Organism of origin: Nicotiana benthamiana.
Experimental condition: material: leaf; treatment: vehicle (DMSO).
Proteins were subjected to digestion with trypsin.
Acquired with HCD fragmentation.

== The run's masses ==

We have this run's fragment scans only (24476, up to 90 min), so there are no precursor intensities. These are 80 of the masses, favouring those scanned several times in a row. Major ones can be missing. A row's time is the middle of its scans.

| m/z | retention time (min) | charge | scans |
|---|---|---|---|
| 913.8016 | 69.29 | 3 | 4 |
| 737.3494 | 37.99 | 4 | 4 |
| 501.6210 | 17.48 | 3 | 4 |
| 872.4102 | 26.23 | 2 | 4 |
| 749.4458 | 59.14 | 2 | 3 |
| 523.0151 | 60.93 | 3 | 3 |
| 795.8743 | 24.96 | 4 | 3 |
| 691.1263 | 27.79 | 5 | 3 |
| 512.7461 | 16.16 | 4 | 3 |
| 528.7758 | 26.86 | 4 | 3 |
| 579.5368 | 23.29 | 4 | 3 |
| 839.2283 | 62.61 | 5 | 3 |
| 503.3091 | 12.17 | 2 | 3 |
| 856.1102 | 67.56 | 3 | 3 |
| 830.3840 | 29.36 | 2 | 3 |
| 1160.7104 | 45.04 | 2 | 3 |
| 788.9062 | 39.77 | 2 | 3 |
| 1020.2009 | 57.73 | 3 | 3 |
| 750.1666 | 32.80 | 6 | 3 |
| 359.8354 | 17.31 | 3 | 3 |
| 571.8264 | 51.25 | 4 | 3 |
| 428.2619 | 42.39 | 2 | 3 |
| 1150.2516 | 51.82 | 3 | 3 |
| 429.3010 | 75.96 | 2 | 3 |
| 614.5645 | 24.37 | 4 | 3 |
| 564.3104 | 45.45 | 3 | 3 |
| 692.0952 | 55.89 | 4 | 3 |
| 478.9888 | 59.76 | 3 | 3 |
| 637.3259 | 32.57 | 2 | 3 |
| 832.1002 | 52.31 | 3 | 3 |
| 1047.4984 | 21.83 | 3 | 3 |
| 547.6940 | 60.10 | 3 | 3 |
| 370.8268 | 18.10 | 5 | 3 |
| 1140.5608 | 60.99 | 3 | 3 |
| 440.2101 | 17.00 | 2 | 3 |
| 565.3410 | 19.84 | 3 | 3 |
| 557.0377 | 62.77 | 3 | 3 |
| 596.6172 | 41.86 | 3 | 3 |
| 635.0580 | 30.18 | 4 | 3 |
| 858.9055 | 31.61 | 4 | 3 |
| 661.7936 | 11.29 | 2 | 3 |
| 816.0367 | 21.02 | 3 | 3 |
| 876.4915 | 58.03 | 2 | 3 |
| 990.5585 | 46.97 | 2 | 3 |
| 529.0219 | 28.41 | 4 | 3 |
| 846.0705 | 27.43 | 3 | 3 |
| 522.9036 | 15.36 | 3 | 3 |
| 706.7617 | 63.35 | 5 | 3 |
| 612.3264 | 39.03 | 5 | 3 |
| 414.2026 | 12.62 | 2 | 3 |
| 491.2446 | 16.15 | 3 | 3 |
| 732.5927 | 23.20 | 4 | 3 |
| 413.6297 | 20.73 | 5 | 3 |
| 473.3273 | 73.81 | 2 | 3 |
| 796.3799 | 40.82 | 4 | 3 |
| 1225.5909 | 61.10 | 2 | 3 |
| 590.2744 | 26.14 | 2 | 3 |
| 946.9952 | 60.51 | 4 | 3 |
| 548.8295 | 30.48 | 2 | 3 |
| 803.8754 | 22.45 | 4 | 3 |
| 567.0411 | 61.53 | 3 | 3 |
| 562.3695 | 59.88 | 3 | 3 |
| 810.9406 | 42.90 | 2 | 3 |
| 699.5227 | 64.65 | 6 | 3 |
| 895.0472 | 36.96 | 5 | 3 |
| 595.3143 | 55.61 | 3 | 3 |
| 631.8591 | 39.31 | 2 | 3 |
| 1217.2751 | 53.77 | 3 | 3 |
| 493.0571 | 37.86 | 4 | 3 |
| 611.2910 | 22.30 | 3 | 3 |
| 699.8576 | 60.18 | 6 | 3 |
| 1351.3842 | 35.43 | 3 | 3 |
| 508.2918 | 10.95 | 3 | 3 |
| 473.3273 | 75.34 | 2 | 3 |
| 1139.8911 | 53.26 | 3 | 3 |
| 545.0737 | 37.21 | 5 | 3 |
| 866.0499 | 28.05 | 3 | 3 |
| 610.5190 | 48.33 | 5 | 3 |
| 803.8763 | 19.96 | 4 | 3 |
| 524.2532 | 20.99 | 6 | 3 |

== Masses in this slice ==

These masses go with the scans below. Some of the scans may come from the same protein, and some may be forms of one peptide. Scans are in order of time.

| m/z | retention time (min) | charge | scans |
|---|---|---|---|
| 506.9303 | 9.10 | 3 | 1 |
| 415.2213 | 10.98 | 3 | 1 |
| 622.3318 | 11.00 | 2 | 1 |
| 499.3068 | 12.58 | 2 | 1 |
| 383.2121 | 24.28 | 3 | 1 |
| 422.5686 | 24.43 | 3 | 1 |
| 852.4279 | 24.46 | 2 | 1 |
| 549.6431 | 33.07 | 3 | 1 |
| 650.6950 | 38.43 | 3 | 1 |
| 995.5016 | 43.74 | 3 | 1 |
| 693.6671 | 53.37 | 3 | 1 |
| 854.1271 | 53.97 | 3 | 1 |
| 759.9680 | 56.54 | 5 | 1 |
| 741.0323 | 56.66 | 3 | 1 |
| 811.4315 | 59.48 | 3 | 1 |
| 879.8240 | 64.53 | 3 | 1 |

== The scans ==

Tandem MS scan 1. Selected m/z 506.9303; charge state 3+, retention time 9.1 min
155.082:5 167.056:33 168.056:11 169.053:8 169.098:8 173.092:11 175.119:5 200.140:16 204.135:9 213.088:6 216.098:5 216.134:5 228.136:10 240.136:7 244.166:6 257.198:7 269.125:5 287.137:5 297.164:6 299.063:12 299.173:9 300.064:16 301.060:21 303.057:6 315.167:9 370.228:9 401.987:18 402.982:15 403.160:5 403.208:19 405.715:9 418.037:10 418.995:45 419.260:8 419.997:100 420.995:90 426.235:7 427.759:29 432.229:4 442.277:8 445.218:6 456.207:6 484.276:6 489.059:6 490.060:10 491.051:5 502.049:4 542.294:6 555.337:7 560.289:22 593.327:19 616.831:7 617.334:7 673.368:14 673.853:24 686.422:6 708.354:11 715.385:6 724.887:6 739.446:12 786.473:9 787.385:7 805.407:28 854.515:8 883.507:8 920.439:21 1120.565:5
Peak annotations: 204.135 is y2 | 419.260 is y4 | 593.327 is y6 | 297.164 is y6(2+) | 708.354 is y7 | 805.407 is y8 | 403.208 is y8(2+) | 920.439 is y9 | 560.289 is y11(2+) | 616.831 is y12(2+) | 673.853 is y13(2+) | 173.092 is b2 | 287.137 is b3 | 155.082 is b2-H2O | 269.125 is b3-H2O | 299.173 is int(NLA) | 315.167 is int(AKD) | 456.207 is int(KDPD) | 617.334 is y12(2+)+i
Top hit: ATNLAKDPDSSSKGK - 99%

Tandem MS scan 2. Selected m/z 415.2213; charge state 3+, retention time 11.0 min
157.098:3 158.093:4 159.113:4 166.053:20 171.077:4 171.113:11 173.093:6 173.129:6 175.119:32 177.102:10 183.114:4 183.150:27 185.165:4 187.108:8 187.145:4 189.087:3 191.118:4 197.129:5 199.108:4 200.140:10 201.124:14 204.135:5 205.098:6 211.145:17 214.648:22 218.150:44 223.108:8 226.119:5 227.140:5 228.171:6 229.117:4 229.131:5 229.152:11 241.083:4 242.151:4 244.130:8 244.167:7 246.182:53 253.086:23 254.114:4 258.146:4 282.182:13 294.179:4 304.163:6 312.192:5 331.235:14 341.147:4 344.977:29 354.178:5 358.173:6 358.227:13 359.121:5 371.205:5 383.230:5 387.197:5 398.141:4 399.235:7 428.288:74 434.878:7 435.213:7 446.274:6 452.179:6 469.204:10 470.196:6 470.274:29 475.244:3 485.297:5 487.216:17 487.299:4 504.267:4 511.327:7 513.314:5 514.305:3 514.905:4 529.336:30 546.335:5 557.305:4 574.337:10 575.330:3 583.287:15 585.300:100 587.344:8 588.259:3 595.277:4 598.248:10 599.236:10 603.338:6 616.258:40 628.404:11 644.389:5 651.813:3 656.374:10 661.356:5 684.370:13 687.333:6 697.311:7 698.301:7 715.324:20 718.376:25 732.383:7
Peak annotations: 218.150 is y2 | 331.235 is y3 | 428.288 is y4 | 214.648 is y4(2+) | 529.336 is y5 | 628.404 is y6 | 244.130 is b2 | 358.173 is b3 | 487.216 is b4 | 616.258 is b5 | 715.324 is b6 | 200.140 is y2-H2O | 201.124 is y2-NH3 | 511.327 is y5-H2O | 226.119 is b2-H2O | 341.147 is b3-NH3 | 171.077 is b3-NH3(2+) | 469.204 is b4-H2O | 598.248 is b5-H2O | 599.236 is b5-NH3 | 697.311 is b6-H2O | 698.301 is b6-NH3 | 687.333 is a6 | 282.182 is int(PIA) | 312.192 is int(TPI) | 359.121 is int(DNE) | 383.230 is int(TPIA)
Top hit: KDNEEVTPIAK - 99%

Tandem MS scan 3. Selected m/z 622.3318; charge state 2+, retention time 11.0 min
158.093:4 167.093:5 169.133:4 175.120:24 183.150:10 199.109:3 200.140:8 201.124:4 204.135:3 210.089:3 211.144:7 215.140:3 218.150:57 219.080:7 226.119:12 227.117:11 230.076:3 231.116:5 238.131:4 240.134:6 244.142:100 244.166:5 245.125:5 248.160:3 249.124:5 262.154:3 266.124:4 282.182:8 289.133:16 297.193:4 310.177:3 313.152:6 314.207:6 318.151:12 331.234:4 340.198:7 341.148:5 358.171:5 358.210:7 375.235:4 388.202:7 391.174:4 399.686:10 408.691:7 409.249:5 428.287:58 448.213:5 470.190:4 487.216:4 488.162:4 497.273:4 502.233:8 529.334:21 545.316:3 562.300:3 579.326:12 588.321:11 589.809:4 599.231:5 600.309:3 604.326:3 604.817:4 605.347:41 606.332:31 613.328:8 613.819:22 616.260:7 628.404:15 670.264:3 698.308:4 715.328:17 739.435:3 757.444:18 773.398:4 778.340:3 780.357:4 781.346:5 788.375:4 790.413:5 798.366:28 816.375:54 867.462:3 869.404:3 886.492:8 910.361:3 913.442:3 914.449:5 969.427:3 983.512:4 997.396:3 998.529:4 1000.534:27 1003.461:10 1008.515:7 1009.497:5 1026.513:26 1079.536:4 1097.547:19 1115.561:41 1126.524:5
Same neutral mass as scan 2, at another charge and at about the same time. The peaks in common include scan 2's b4, b5, b6, y2, y3, y4, y5 and y6.
Peak annotations: 218.150 is y2 | 331.234 is y3 | 428.287 is y4 | 529.334 is y5 | 628.404 is y6 | 757.444 is y7 | 886.492 is y8 | 1000.534 is y9 | 1115.561 is y10 | 358.171 is b3 | 487.216 is b4 | 616.260 is b5 | 715.328 is b6 | 816.375 is b7 | 408.691 is b7(2+) | 1026.513 is b9 | 1097.547 is b10 | 200.140 is y2-H2O | 201.124 is y2-NH3 | 314.207 is y3-NH3 | 739.435 is y7-H2O | 983.512 is y9-NH3 | 226.119 is b2-H2O | 341.148 is b3-NH3 | 470.190 is b4-NH3 | 599.231 is b5-NH3 | 798.366 is b7-H2O | 399.686 is b7-H2O(2+) | 448.213 is b8-H2O(2+) | 1079.536 is b10-H2O | 788.375 is a7 | 613.328 is precursor-H2O(2+) | 613.819 is precursor-NH3(2+) | 183.150 is int(PI-CO) | 199.109 is int(TP) | 211.144 is int(PI) | 230.076 is int(DN) | 282.182 is int(PIA) | 488.162 is int(DNEE)
Top hit: KDNEEVTPIAK - 99%

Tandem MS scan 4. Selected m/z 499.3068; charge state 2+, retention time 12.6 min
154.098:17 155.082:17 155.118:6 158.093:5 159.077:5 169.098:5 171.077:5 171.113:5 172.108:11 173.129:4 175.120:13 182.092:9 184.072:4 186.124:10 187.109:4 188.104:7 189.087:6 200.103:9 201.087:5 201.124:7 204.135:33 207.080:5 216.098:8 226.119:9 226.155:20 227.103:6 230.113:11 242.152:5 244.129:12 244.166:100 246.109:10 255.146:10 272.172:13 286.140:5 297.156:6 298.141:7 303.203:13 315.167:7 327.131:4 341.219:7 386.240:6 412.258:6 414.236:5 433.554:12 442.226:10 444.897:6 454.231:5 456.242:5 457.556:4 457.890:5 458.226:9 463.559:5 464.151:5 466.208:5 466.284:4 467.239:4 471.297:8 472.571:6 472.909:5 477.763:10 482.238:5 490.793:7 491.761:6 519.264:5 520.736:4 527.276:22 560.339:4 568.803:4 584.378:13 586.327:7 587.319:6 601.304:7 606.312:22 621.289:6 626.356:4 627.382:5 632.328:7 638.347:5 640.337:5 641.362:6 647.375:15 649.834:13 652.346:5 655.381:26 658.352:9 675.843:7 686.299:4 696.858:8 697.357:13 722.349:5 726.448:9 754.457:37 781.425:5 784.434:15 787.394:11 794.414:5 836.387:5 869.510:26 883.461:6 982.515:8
Peak annotations: 244.166 is y2 | 471.297 is y5 | 584.378 is y6 | 869.510 is y9 | 244.129 is b2 | 315.167 is b3 | 414.236 is b4 | 655.381 is b7 | 226.155 is y2-H2O | 226.119 is b2-H2O | 227.103 is b2-NH3 | 297.156 is b3-H2O | 298.141 is b3-NH3 | 638.347 is b7-NH3 | 386.240 is a4 | 627.382 is a7 | 490.793 is precursor-NH3(2+) | 242.152 is int(IGA) | 286.140 is int(DAV) | 341.219 is int(AVIG)
Top hit: KDAVIGAVPK - 99%

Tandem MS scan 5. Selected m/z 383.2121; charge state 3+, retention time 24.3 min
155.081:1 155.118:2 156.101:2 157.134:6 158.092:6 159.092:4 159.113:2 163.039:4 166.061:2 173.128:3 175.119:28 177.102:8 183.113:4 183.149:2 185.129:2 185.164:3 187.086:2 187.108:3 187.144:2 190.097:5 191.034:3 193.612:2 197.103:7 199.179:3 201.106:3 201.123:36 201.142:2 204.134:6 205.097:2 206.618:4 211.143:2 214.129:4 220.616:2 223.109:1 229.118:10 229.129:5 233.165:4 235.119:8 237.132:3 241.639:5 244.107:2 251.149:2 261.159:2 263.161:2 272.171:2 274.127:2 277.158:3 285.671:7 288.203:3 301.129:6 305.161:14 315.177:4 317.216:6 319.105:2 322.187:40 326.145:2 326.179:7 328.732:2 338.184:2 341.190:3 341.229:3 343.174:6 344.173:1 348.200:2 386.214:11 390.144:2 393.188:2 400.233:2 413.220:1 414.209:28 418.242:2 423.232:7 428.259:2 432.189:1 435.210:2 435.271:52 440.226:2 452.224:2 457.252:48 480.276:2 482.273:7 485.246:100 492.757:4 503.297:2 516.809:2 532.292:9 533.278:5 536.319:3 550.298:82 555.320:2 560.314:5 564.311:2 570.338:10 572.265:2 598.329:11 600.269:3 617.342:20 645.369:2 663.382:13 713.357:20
Peak annotations: 175.119 is y1 | 322.187 is y2 | 435.271 is y3 | 550.298 is y4 | 663.382 is y5 | 214.129 is b2 | 343.174 is b3 | 414.209 is b4 | 485.246 is b5 | 598.329 is b6 | 713.357 is b7 | 158.092 is y1-NH3 | 305.161 is y2-NH3 | 418.242 is y3-NH3 | 532.292 is y4-H2O | 645.369 is y5-H2O | 197.103 is b2-NH3 | 326.145 is b3-NH3 | 315.177 is a3 | 386.214 is a4 | 457.252 is a5 | 570.338 is a6 | 157.134 is int(AL-CO) | 185.129 is int(AL) | 201.123 is int(LD-CO) | 229.118 is int(LD) | 233.165 is int(LF-CO) | 261.159 is int(LF)
Top hit: GREAALDLFR - 50%; GREAALDIFR - 50%
The sequence fits with Ile and with Leu.

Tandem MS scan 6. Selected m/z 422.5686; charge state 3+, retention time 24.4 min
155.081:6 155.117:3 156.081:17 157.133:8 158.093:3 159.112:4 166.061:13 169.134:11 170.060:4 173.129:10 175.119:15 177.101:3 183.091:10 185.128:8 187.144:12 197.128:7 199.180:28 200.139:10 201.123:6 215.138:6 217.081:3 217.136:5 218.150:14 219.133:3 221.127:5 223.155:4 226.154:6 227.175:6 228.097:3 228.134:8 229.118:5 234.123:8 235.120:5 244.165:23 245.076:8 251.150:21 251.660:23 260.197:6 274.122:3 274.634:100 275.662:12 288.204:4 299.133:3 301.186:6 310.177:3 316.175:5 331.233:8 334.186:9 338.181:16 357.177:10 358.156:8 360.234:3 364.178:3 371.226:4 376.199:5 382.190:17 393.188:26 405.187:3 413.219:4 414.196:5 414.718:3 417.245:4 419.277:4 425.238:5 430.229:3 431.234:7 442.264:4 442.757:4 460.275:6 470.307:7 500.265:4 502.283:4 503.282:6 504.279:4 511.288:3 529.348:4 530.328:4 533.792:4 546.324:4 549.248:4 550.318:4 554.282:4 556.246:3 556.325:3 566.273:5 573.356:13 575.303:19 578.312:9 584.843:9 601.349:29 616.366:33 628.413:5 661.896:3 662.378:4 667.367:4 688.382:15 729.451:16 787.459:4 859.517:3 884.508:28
Peak annotations: 218.150 is y2 | 331.233 is y3 | 460.275 is y4 | 575.303 is y5 | 688.382 is y6 | 787.459 is y7 | 884.508 is y8 | 442.757 is y8(2+) | 511.288 is y9(2+) | 382.190 is b3 | 578.312 is b5 | 200.139 is y2-H2O | 201.123 is y2-NH3 | 442.264 is y4-H2O | 502.283 is y9-H2O(2+) | 364.178 is b3-H2O | 217.136 is a2 | 550.318 is a5
Top hit: MIHPVIDELAK - 99%

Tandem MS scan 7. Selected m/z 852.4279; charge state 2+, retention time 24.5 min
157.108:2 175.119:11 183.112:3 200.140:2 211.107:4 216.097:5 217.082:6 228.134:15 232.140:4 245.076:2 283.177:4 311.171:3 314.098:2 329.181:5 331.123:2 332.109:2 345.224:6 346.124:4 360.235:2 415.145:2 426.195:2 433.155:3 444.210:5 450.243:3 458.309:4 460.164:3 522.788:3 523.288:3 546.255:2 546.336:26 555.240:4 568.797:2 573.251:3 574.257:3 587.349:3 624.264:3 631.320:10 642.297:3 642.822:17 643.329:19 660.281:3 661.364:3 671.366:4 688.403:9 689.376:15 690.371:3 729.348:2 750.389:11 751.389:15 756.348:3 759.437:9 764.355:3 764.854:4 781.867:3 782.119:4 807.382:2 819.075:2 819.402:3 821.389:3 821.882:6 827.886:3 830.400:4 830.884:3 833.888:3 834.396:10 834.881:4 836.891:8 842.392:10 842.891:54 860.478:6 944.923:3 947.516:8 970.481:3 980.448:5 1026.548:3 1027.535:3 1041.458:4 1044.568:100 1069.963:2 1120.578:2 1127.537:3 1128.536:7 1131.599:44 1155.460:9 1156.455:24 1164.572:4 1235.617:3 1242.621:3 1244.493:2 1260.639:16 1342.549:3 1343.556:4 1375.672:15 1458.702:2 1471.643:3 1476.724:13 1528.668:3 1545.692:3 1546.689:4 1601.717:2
Peak annotations: 175.119 is y1 | 345.224 is y3 | 458.309 is y4 | 587.349 is y5 | 688.403 is y6 | 759.437 is y7 | 860.478 is y8 | 947.516 is y9 | 1044.568 is y10 | 522.788 is y10(2+) | 1131.599 is y11 | 1260.639 is y12 | 1375.672 is y13 | 1476.724 is y14 | 228.134 is b2 | 329.181 is b3 | 444.210 is b4 | 573.251 is b5 | 660.281 is b6 | 157.108 is y1-H2O | 671.366 is y6-NH3 | 1026.548 is y10-H2O | 1027.535 is y10-NH3 | 1242.621 is y12-H2O | 1458.702 is y14-H2O | 211.107 is b2-NH3 | 311.171 is b3-H2O | 426.195 is b4-H2O | 555.240 is b5-H2O | 200.140 is a2 | 216.097 is int(NT) | 217.082 is int(TD) | 245.076 is int(DE) | 314.098 is int(DES-H2O) | 331.123 is int(NTD) | 332.109 is int(DES) | 346.124 is int(TDE) | 433.155 is int(TDES) | 460.164 is int(NTDE) | 523.288 is y10(2+)+i
Top hit: LNTDESPSTATELGIR - 99%

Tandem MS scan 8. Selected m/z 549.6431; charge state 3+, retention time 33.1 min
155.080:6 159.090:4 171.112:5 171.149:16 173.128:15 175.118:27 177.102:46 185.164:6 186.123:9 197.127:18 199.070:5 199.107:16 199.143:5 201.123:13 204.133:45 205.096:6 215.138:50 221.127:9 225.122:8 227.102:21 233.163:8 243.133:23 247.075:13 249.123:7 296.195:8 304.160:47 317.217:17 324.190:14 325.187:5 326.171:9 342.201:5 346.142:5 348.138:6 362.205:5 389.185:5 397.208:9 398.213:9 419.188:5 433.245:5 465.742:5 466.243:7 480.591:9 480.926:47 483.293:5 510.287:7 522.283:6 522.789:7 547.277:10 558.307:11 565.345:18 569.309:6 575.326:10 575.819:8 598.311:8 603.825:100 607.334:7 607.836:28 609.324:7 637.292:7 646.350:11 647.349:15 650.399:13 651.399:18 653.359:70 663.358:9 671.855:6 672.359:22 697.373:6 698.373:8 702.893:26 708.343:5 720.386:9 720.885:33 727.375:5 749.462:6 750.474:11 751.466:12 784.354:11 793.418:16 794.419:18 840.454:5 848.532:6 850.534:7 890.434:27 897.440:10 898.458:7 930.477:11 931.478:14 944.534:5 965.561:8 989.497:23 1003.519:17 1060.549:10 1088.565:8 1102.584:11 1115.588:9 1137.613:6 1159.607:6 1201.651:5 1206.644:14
Peak annotations: 204.133 is y2 | 317.217 is y3 | 609.324 is y5 | 1206.644 is y11 | 603.825 is y11(2+) | 653.359 is y12(2+) | 702.893 is y13(2+) | 243.133 is b2 | 342.201 is b3 | 1201.651 is b11 | 186.123 is y2-H2O | 225.122 is b2-H2O | 324.190 is b3-H2O | 215.138 is a2
Top hit: ELVVGGLDRVYEIGK - 99%
Apparently also in the isolation window: GFPEVALHFVKDER/3 at m/z 548.62, with 175.118 is y1 | 205.096 is b2 | 304.160 is y2 | 419.188 is y3 | 646.350 is y5 | 793.418 is y6 | 930.477 is y7

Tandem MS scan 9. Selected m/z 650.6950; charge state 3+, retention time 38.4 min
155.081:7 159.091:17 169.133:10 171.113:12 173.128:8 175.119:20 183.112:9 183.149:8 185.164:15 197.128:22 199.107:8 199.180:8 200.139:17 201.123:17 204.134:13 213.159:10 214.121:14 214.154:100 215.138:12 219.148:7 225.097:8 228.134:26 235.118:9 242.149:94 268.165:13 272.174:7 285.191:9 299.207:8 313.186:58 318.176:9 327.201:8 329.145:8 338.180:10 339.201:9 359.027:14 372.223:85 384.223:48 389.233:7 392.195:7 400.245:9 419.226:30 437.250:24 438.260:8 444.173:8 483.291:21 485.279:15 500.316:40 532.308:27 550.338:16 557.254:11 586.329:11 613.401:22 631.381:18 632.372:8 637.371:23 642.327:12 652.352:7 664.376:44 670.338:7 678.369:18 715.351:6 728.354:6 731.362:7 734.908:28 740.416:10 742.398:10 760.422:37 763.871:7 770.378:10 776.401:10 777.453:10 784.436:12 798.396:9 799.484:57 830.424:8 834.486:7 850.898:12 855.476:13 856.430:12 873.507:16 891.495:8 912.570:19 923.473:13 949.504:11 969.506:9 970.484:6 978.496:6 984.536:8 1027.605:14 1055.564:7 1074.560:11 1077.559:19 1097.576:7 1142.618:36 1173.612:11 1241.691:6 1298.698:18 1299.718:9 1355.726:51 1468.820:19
Peak annotations: 204.134 is y2 | 318.176 is y3 | 419.226 is y4 | 532.308 is y5 | 631.381 is y6 | 760.422 is y7 | 873.507 is y8 | 1173.612 is y11 | 225.097 is b2 | 338.180 is b3 | 437.250 is b4 | 550.338 is b5 | 664.376 is b6 | 777.453 is b7 | 389.233 is b7(2+) | 834.486 is b8 | 949.504 is b9 | 1077.559 is b10 | 742.398 is y7-H2O | 984.536 is y9-NH3
Top hit: HSIVINLGDQLEVITNGK - 99%

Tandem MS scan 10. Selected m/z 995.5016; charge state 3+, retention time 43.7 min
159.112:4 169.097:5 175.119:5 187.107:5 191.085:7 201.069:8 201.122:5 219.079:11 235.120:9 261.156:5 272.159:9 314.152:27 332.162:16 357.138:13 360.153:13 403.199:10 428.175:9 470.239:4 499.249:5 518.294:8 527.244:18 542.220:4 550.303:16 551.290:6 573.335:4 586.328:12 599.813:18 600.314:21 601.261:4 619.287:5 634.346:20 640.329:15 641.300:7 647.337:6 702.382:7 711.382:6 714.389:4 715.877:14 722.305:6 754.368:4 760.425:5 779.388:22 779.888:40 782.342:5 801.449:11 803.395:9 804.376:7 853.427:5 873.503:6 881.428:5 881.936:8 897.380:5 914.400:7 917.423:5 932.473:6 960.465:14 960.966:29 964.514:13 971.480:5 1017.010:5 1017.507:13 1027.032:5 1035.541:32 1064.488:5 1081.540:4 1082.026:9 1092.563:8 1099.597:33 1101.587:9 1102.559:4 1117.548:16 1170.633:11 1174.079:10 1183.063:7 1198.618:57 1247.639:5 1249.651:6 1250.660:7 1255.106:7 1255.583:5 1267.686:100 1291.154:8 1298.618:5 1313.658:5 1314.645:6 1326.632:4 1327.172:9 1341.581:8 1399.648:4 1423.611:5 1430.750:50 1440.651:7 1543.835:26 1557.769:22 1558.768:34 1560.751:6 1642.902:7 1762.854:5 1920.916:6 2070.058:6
Peak annotations: 261.156 is y2 | 518.294 is y4 | 647.337 is y5 | 760.425 is y6 | 873.503 is y7 | 1099.597 is y9 | 550.303 is y9(2+) | 1170.633 is y10 | 1267.686 is y11 | 634.346 is y11(2+) | 1430.750 is y12 | 715.877 is y12(2+) | 1543.835 is y13 | 1642.902 is y14 | 2070.058 is y19 | 1035.541 is y19(2+) | 1092.563 is y20(2+) | 1174.079 is y21(2+) | 1247.639 is y22(2+) | 1291.154 is y23(2+) | 219.079 is b2 | 332.162 is b3 | 403.199 is b4 | 914.400 is b8 | 1341.581 is b13 | 1440.651 is b14 | 1250.660 is y11-NH3 | 1027.032 is y19-NH3(2+) | 201.069 is b2-H2O | 314.152 is b3-H2O | 619.287 is b6-H2O | 782.342 is b7-H2O | 897.380 is b8-NH3 | 1423.611 is b14-NH3 | 191.085 is a2 | 169.097 is int(PA) | 201.122 is int(SI) | 272.159 is int(SIA) | 357.138 is int(PGSD) | 428.175 is int(PGSDA) | 527.244 is int(PGSDAV)
Top hit: MSIASFYNPGSDAVIYPAPELLEKENK via the M+1 peak - 50%; MSLASFYNPGSDAVIYPAPELLEKENK via the M+1 peak - 50%
The sequence fits with Ile and with Leu.

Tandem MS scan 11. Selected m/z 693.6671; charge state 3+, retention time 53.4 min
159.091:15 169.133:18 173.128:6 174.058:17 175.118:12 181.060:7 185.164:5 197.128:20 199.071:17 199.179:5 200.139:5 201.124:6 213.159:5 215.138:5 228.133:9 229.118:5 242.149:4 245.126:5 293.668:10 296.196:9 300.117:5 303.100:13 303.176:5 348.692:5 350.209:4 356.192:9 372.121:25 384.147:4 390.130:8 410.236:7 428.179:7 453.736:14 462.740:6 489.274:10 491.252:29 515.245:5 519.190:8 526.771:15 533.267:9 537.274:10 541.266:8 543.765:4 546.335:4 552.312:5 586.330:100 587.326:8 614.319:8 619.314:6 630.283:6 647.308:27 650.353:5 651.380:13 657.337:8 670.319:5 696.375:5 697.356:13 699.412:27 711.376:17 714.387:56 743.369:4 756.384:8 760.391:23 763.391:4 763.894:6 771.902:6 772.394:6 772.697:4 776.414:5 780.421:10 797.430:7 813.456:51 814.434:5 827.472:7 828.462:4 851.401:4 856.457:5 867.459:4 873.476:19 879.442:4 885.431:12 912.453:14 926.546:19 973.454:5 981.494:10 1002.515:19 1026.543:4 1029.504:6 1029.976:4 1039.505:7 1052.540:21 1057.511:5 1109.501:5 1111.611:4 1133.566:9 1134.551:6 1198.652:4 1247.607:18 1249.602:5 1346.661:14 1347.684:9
Peak annotations: 175.118 is y1 | 303.176 is y2 | 533.267 is y4 | 647.308 is y5 | 760.391 is y6 | 873.476 is y7 | 1002.515 is y8 | 1133.566 is y9 | 1247.607 is y10 | 1346.661 is y11 | 771.902 is y13(2+) | 174.058 is b1 | 303.100 is b2 | 390.130 is b3 | 630.283 is y5-NH3 | 743.369 is y6-NH3 | 856.457 is y7-NH3 | 763.391 is y13-NH3(2+) | 372.121 is b3-H2O | 519.190 is b4-H2O | 296.196 is int(PVV) | 410.236 is int(PVVN) | 670.319 is int(PVVNME) | 763.894 is y13-NH3(2+)+i
Top hit: (ac)-MESFPVVNMELLNTEQR - 99%

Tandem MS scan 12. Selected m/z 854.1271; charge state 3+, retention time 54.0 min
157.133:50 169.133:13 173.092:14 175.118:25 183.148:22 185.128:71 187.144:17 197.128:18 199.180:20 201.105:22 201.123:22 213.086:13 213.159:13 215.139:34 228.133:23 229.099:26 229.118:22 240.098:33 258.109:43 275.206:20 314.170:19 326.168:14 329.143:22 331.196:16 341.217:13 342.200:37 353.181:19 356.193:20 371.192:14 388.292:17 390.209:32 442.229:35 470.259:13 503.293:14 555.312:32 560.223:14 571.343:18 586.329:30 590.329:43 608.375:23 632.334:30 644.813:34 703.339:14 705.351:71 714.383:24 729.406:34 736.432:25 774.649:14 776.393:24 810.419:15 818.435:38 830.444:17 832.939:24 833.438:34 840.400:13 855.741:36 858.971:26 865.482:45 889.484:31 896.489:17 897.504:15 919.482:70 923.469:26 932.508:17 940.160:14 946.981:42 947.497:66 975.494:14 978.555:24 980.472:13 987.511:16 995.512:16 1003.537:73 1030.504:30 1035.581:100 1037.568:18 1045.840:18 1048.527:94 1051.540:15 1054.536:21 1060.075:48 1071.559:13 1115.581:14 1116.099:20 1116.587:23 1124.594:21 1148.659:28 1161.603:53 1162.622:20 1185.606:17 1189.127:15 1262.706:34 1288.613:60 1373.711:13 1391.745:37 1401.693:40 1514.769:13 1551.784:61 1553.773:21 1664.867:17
Peak annotations: 275.206 is y2 | 388.292 is y3 | 608.375 is y5 | 736.432 is y6 | 865.482 is y7 | 978.555 is y8 | 1035.581 is y9 | 1148.659 is y10 | 1262.706 is y11 | 1391.745 is y12 | 1551.784 is y13 | 776.393 is y13(2+) | 1664.867 is y14 | 832.939 is y14(2+) | 889.484 is y15(2+) | 946.981 is y16(2+) | 1003.537 is y17(2+) | 1060.075 is y18(2+) | 185.128 is b2 | 314.170 is b3 | 442.229 is b4 | 555.312 is b5 | 1115.581 is y19-NH3(2+) | 157.133 is a2 | 329.143 is int(AEQ) | 342.200 is int(LLD) | 353.181 is int(EQL-H2O) | 371.192 is int(EQL) | 470.259 is int(QLLD) | 833.438 is y14(2+)+i
Top hit: LAEQLLDLLC(cam)ENLGLEQGYLKK - 99%

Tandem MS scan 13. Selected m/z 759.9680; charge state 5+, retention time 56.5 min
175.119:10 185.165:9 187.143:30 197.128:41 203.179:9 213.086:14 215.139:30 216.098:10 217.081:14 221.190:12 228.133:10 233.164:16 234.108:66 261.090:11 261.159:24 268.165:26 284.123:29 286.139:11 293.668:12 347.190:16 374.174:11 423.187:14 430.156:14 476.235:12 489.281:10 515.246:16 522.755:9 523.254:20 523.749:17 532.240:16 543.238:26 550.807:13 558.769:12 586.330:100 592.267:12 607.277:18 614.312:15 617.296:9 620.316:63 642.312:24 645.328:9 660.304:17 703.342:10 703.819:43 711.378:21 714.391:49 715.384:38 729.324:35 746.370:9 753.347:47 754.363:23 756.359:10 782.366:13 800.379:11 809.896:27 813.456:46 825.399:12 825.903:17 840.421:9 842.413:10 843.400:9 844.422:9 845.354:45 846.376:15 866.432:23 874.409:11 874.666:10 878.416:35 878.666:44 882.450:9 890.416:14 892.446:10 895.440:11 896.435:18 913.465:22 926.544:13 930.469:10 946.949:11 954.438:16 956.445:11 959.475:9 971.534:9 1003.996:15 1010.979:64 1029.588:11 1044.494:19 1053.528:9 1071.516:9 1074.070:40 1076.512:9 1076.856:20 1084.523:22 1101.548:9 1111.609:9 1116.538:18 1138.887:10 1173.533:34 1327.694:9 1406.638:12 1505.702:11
Peak annotations: 175.119 is y1 | 592.267 is y5 | 729.324 is y6 | 842.413 is y7 | 956.445 is y8 | 660.304 is y11(2+) | 1406.638 is y12 | 703.819 is y12(2+) | 1505.702 is y13 | 753.347 is y13(2+) | 809.896 is y14(2+) | 866.432 is y15(2+) | 930.469 is y16(2+) | 1003.996 is y17(2+) | 1053.528 is y18(2+) | 1076.512 is y27(3+) | 215.139 is b2 | 825.399 is y7-NH3 | 197.128 is b2-H2O | 268.165 is b3-H2O | 187.143 is a2 | 756.359 is precursor-H2O(5+) | 284.123 is int(APD) | 1076.856 is y27(3+)+i
Top hit: ITAPDAPYDDEKMKDVFQLIVSSFENLHDQSSR - 90%

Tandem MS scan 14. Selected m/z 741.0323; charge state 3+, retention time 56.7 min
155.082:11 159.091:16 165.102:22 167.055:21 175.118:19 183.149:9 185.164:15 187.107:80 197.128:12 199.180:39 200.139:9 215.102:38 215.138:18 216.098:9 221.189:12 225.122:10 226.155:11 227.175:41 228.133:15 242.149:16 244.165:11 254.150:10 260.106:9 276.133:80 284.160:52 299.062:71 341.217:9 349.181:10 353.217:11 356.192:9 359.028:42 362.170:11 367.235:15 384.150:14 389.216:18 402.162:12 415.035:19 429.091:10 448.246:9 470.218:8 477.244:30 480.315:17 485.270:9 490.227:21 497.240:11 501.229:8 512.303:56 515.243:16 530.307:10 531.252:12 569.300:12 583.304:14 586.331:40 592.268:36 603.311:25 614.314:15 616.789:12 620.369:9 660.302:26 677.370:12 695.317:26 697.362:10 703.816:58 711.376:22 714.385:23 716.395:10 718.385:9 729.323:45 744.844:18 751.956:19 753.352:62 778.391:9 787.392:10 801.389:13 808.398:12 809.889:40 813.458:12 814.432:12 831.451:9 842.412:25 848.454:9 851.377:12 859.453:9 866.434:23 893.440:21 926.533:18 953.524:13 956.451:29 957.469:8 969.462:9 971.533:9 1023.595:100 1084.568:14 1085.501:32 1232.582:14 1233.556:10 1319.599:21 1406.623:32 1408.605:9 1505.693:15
Relative to scan 13, the neutral mass is about 1574.73 Da lighter. Shared peaks include scan 13's y8, y11(2+), y12, y12(2+), y13, y13(2+), y14(2+) and y15(2+).
Peak annotations: 175.118 is y1 | 349.181 is y3 | 477.244 is y4 | 592.268 is y5 | 729.323 is y6 | 842.412 is y7 | 956.451 is y8 | 1085.501 is y9 | 616.789 is y10(2+) | 1319.599 is y11 | 660.302 is y11(2+) | 1406.623 is y12 | 703.816 is y12(2+) | 1505.693 is y13 | 753.352 is y13(2+) | 809.889 is y14(2+) | 866.434 is y15(2+) | 215.102 is b2 | 362.170 is b3 | 490.227 is b4 | 603.311 is b5 | 716.395 is b6 | 470.218 is y8-NH3(2+) | 744.844 is y13-NH3(2+) | 801.389 is y14-NH3(2+) | 187.107 is a2 | 389.216 is int(FQL)
Top hit: DVFQLIVSSFENLHDQSSR - 99%

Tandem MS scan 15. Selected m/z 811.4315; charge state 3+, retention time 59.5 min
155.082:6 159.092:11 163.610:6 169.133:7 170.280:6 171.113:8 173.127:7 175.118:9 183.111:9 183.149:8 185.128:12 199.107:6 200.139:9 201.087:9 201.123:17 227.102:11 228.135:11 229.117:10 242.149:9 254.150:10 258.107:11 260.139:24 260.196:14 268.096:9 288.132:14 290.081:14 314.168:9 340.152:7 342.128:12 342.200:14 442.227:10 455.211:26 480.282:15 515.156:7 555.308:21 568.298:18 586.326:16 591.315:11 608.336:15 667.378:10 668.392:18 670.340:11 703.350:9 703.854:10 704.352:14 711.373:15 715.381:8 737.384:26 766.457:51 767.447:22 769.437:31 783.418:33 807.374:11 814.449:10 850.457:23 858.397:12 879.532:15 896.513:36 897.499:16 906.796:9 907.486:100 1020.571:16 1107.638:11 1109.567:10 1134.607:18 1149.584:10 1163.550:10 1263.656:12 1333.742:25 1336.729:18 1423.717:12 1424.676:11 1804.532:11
Relative to scan 12, this peptide measures about 128.09 Da lighter. Shared peaks include that scan's b2, b3, b4 and b5. Moved by the same mass: scan 12's y5 to 480.282 (y4 here), y6 to 608.336 (y5 here), y7 to 737.384 (y6 here), y8 to 850.457 (y7 here), y9 to 907.486 (y8 here).
Peak annotations: 260.196 is y2 | 480.282 is y4 | 608.336 is y5 | 737.384 is y6 | 850.457 is y7 | 907.486 is y8 | 1020.571 is y9 | 1134.607 is y10 | 1263.656 is y11 | 1423.717 is y12 | 185.128 is b2 | 314.168 is b3 | 442.227 is b4 | 555.308 is b5 | 668.392 is b6 | 783.418 is b7 | 896.513 is b8 | 591.315 is y5-NH3 | 703.350 is y12-H2O(2+) | 342.200 is int(LLD) | 703.854 is y12-H2O(2+)+i | 704.352 is y12-H2O(2+)+2i
Top hit: LAEQLLDLLC(cam)ENLGLEQGYLK - 99%

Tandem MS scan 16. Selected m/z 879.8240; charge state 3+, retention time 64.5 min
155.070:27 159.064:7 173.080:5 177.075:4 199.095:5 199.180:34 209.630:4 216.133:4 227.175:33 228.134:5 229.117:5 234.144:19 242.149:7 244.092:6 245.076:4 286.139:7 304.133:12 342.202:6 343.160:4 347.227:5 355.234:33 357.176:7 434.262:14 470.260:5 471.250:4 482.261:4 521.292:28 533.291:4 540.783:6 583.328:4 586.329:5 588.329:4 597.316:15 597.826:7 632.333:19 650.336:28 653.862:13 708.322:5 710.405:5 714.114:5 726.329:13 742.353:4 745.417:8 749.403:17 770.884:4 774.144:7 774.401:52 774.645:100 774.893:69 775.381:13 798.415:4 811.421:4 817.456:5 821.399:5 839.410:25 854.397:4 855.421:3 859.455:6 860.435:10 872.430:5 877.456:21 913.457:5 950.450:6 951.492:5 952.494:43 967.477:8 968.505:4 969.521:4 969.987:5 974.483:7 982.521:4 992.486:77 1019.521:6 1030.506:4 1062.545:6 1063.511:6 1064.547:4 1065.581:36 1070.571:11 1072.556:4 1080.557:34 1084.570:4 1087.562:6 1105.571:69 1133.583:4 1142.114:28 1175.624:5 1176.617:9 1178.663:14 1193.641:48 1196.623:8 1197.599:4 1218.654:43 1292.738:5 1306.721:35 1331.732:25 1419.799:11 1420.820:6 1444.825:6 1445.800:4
Peak annotations: 234.144 is y2 | 347.227 is y3 | 434.262 is y4 | 521.292 is y5 | 650.336 is y6 | 749.403 is y7 | 877.456 is y8 | 992.486 is y9 | 1105.571 is y10 | 1218.654 is y11 | 1331.732 is y12 | 1444.825 is y13 | 1142.114 is y21(2+) | 227.175 is b2 | 355.234 is b3 | 1080.557 is b10 | 1193.641 is b11 | 1306.721 is b12 | 1419.799 is b13 | 216.133 is y2-H2O | 859.455 is y8-H2O | 860.435 is y8-NH3 | 974.483 is y9-H2O | 1087.562 is y10-H2O | 1062.545 is b10-H2O | 1175.624 is b11-H2O | 1176.617 is b11-NH3 | 199.180 is a2 | 228.134 is int(QV) | 229.117 is int(LD) | 242.149 is int(LQ) | 244.092 is int(DQ) | 245.076 is int(DE) | 342.202 is int(LLD) | 343.160 is int(DQV) | 357.176 is int(LDQ) | 470.260 is int(LLDQ) | 482.261 is int(PPSSL)
Top hit: LLQPPSSLDELIILLDQVESSLSK - 99%

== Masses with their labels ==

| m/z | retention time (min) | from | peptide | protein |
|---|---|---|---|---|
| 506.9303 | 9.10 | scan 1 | ATNLAKDPDSSSKGK | Neurofilament heavy polypeptide isoform X1 (A0A1U7Y487) |
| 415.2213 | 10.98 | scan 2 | KDNEEVTPIAK | Neurofilament heavy polypeptide isoform X1 (A0A1U7Y487) |
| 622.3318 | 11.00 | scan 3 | KDNEEVTPIAK | Neurofilament heavy polypeptide isoform X1 (A0A1U7Y487) |
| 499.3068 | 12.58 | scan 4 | KDAVIGAVPK | Thioredoxin (A0A1U7XIN0) |
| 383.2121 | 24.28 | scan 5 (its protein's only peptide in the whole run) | GREAALDLFR (I or L uncertain) | Uncharacterized protein LOC104224534 (A0A1U7WIP0) (rests on one peptide) |
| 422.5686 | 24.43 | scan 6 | MIHPVIDELAK | Thioredoxin (A0A1U7XIN0) |
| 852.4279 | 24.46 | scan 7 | LNTDESPSTATELGIR | Thioredoxin (A0A1U7XIN0) |
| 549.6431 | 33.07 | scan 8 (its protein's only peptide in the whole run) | ELVVGGLDRVYEIGK | Lysine--tRNA ligase (A0A1U7WKX1) (rests on one peptide) |
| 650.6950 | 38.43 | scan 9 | HSIVINLGDQLEVITNGK | NbACO2a |
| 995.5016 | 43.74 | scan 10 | MSIASFYNPGSDAVIYPAPELLEKENK via the M+1 peak (I or L uncertain) | NbACO2a |
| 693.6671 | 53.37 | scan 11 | (ac)-MESFPVVNMELLNTEQR | NbACO2a |
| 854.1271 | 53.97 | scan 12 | LAEQLLDLLC(cam)ENLGLEQGYLKK | NbACO2a |
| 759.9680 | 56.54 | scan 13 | ITAPDAPYDDEKMKDVFQLIVSSFENLHDQSSR | a variant or close relative of Neurofilament heavy polypeptide isoform X1 (A0A1U7Y487) |
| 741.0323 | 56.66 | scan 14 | DVFQLIVSSFENLHDQSSR | a variant or close relative of Neurofilament heavy polypeptide isoform X1 (A0A1U7Y487) |
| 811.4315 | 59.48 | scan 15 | LAEQLLDLLC(cam)ENLGLEQGYLK | NbACO2a |
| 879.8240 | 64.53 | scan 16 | LLQPPSSLDELIILLDQVESSLSK | a variant or close relative of Neurofilament heavy polypeptide isoform X1 (A0A1U7Y487) |

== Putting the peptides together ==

- Scans 1, 2, 3, 13, 14 and 16: 5 peptides of Neurofilament heavy polypeptide isoform X1 (LOC104245078, A0A1U7Y487, Nicotiana sylvestris) or of its close relatives.
- Scans 4, 6 and 7: 3 peptides of Thioredoxin (LOC104237099, A0A1U7XIN0, Nicotiana sylvestris). These scans cover residues 112-122, 133-148 and 162-171 of its 182 residues.
- Scans 9, 10, 11, 12 and 15: 5 peptides of aminocyclopropanecarboxylate oxidase (NbACO2a, A0A0F7QZM4, Nicotiana benthamiana). These scans cover residues 1-17, 124-145, 211-228 and 245-271 of its 316 residues.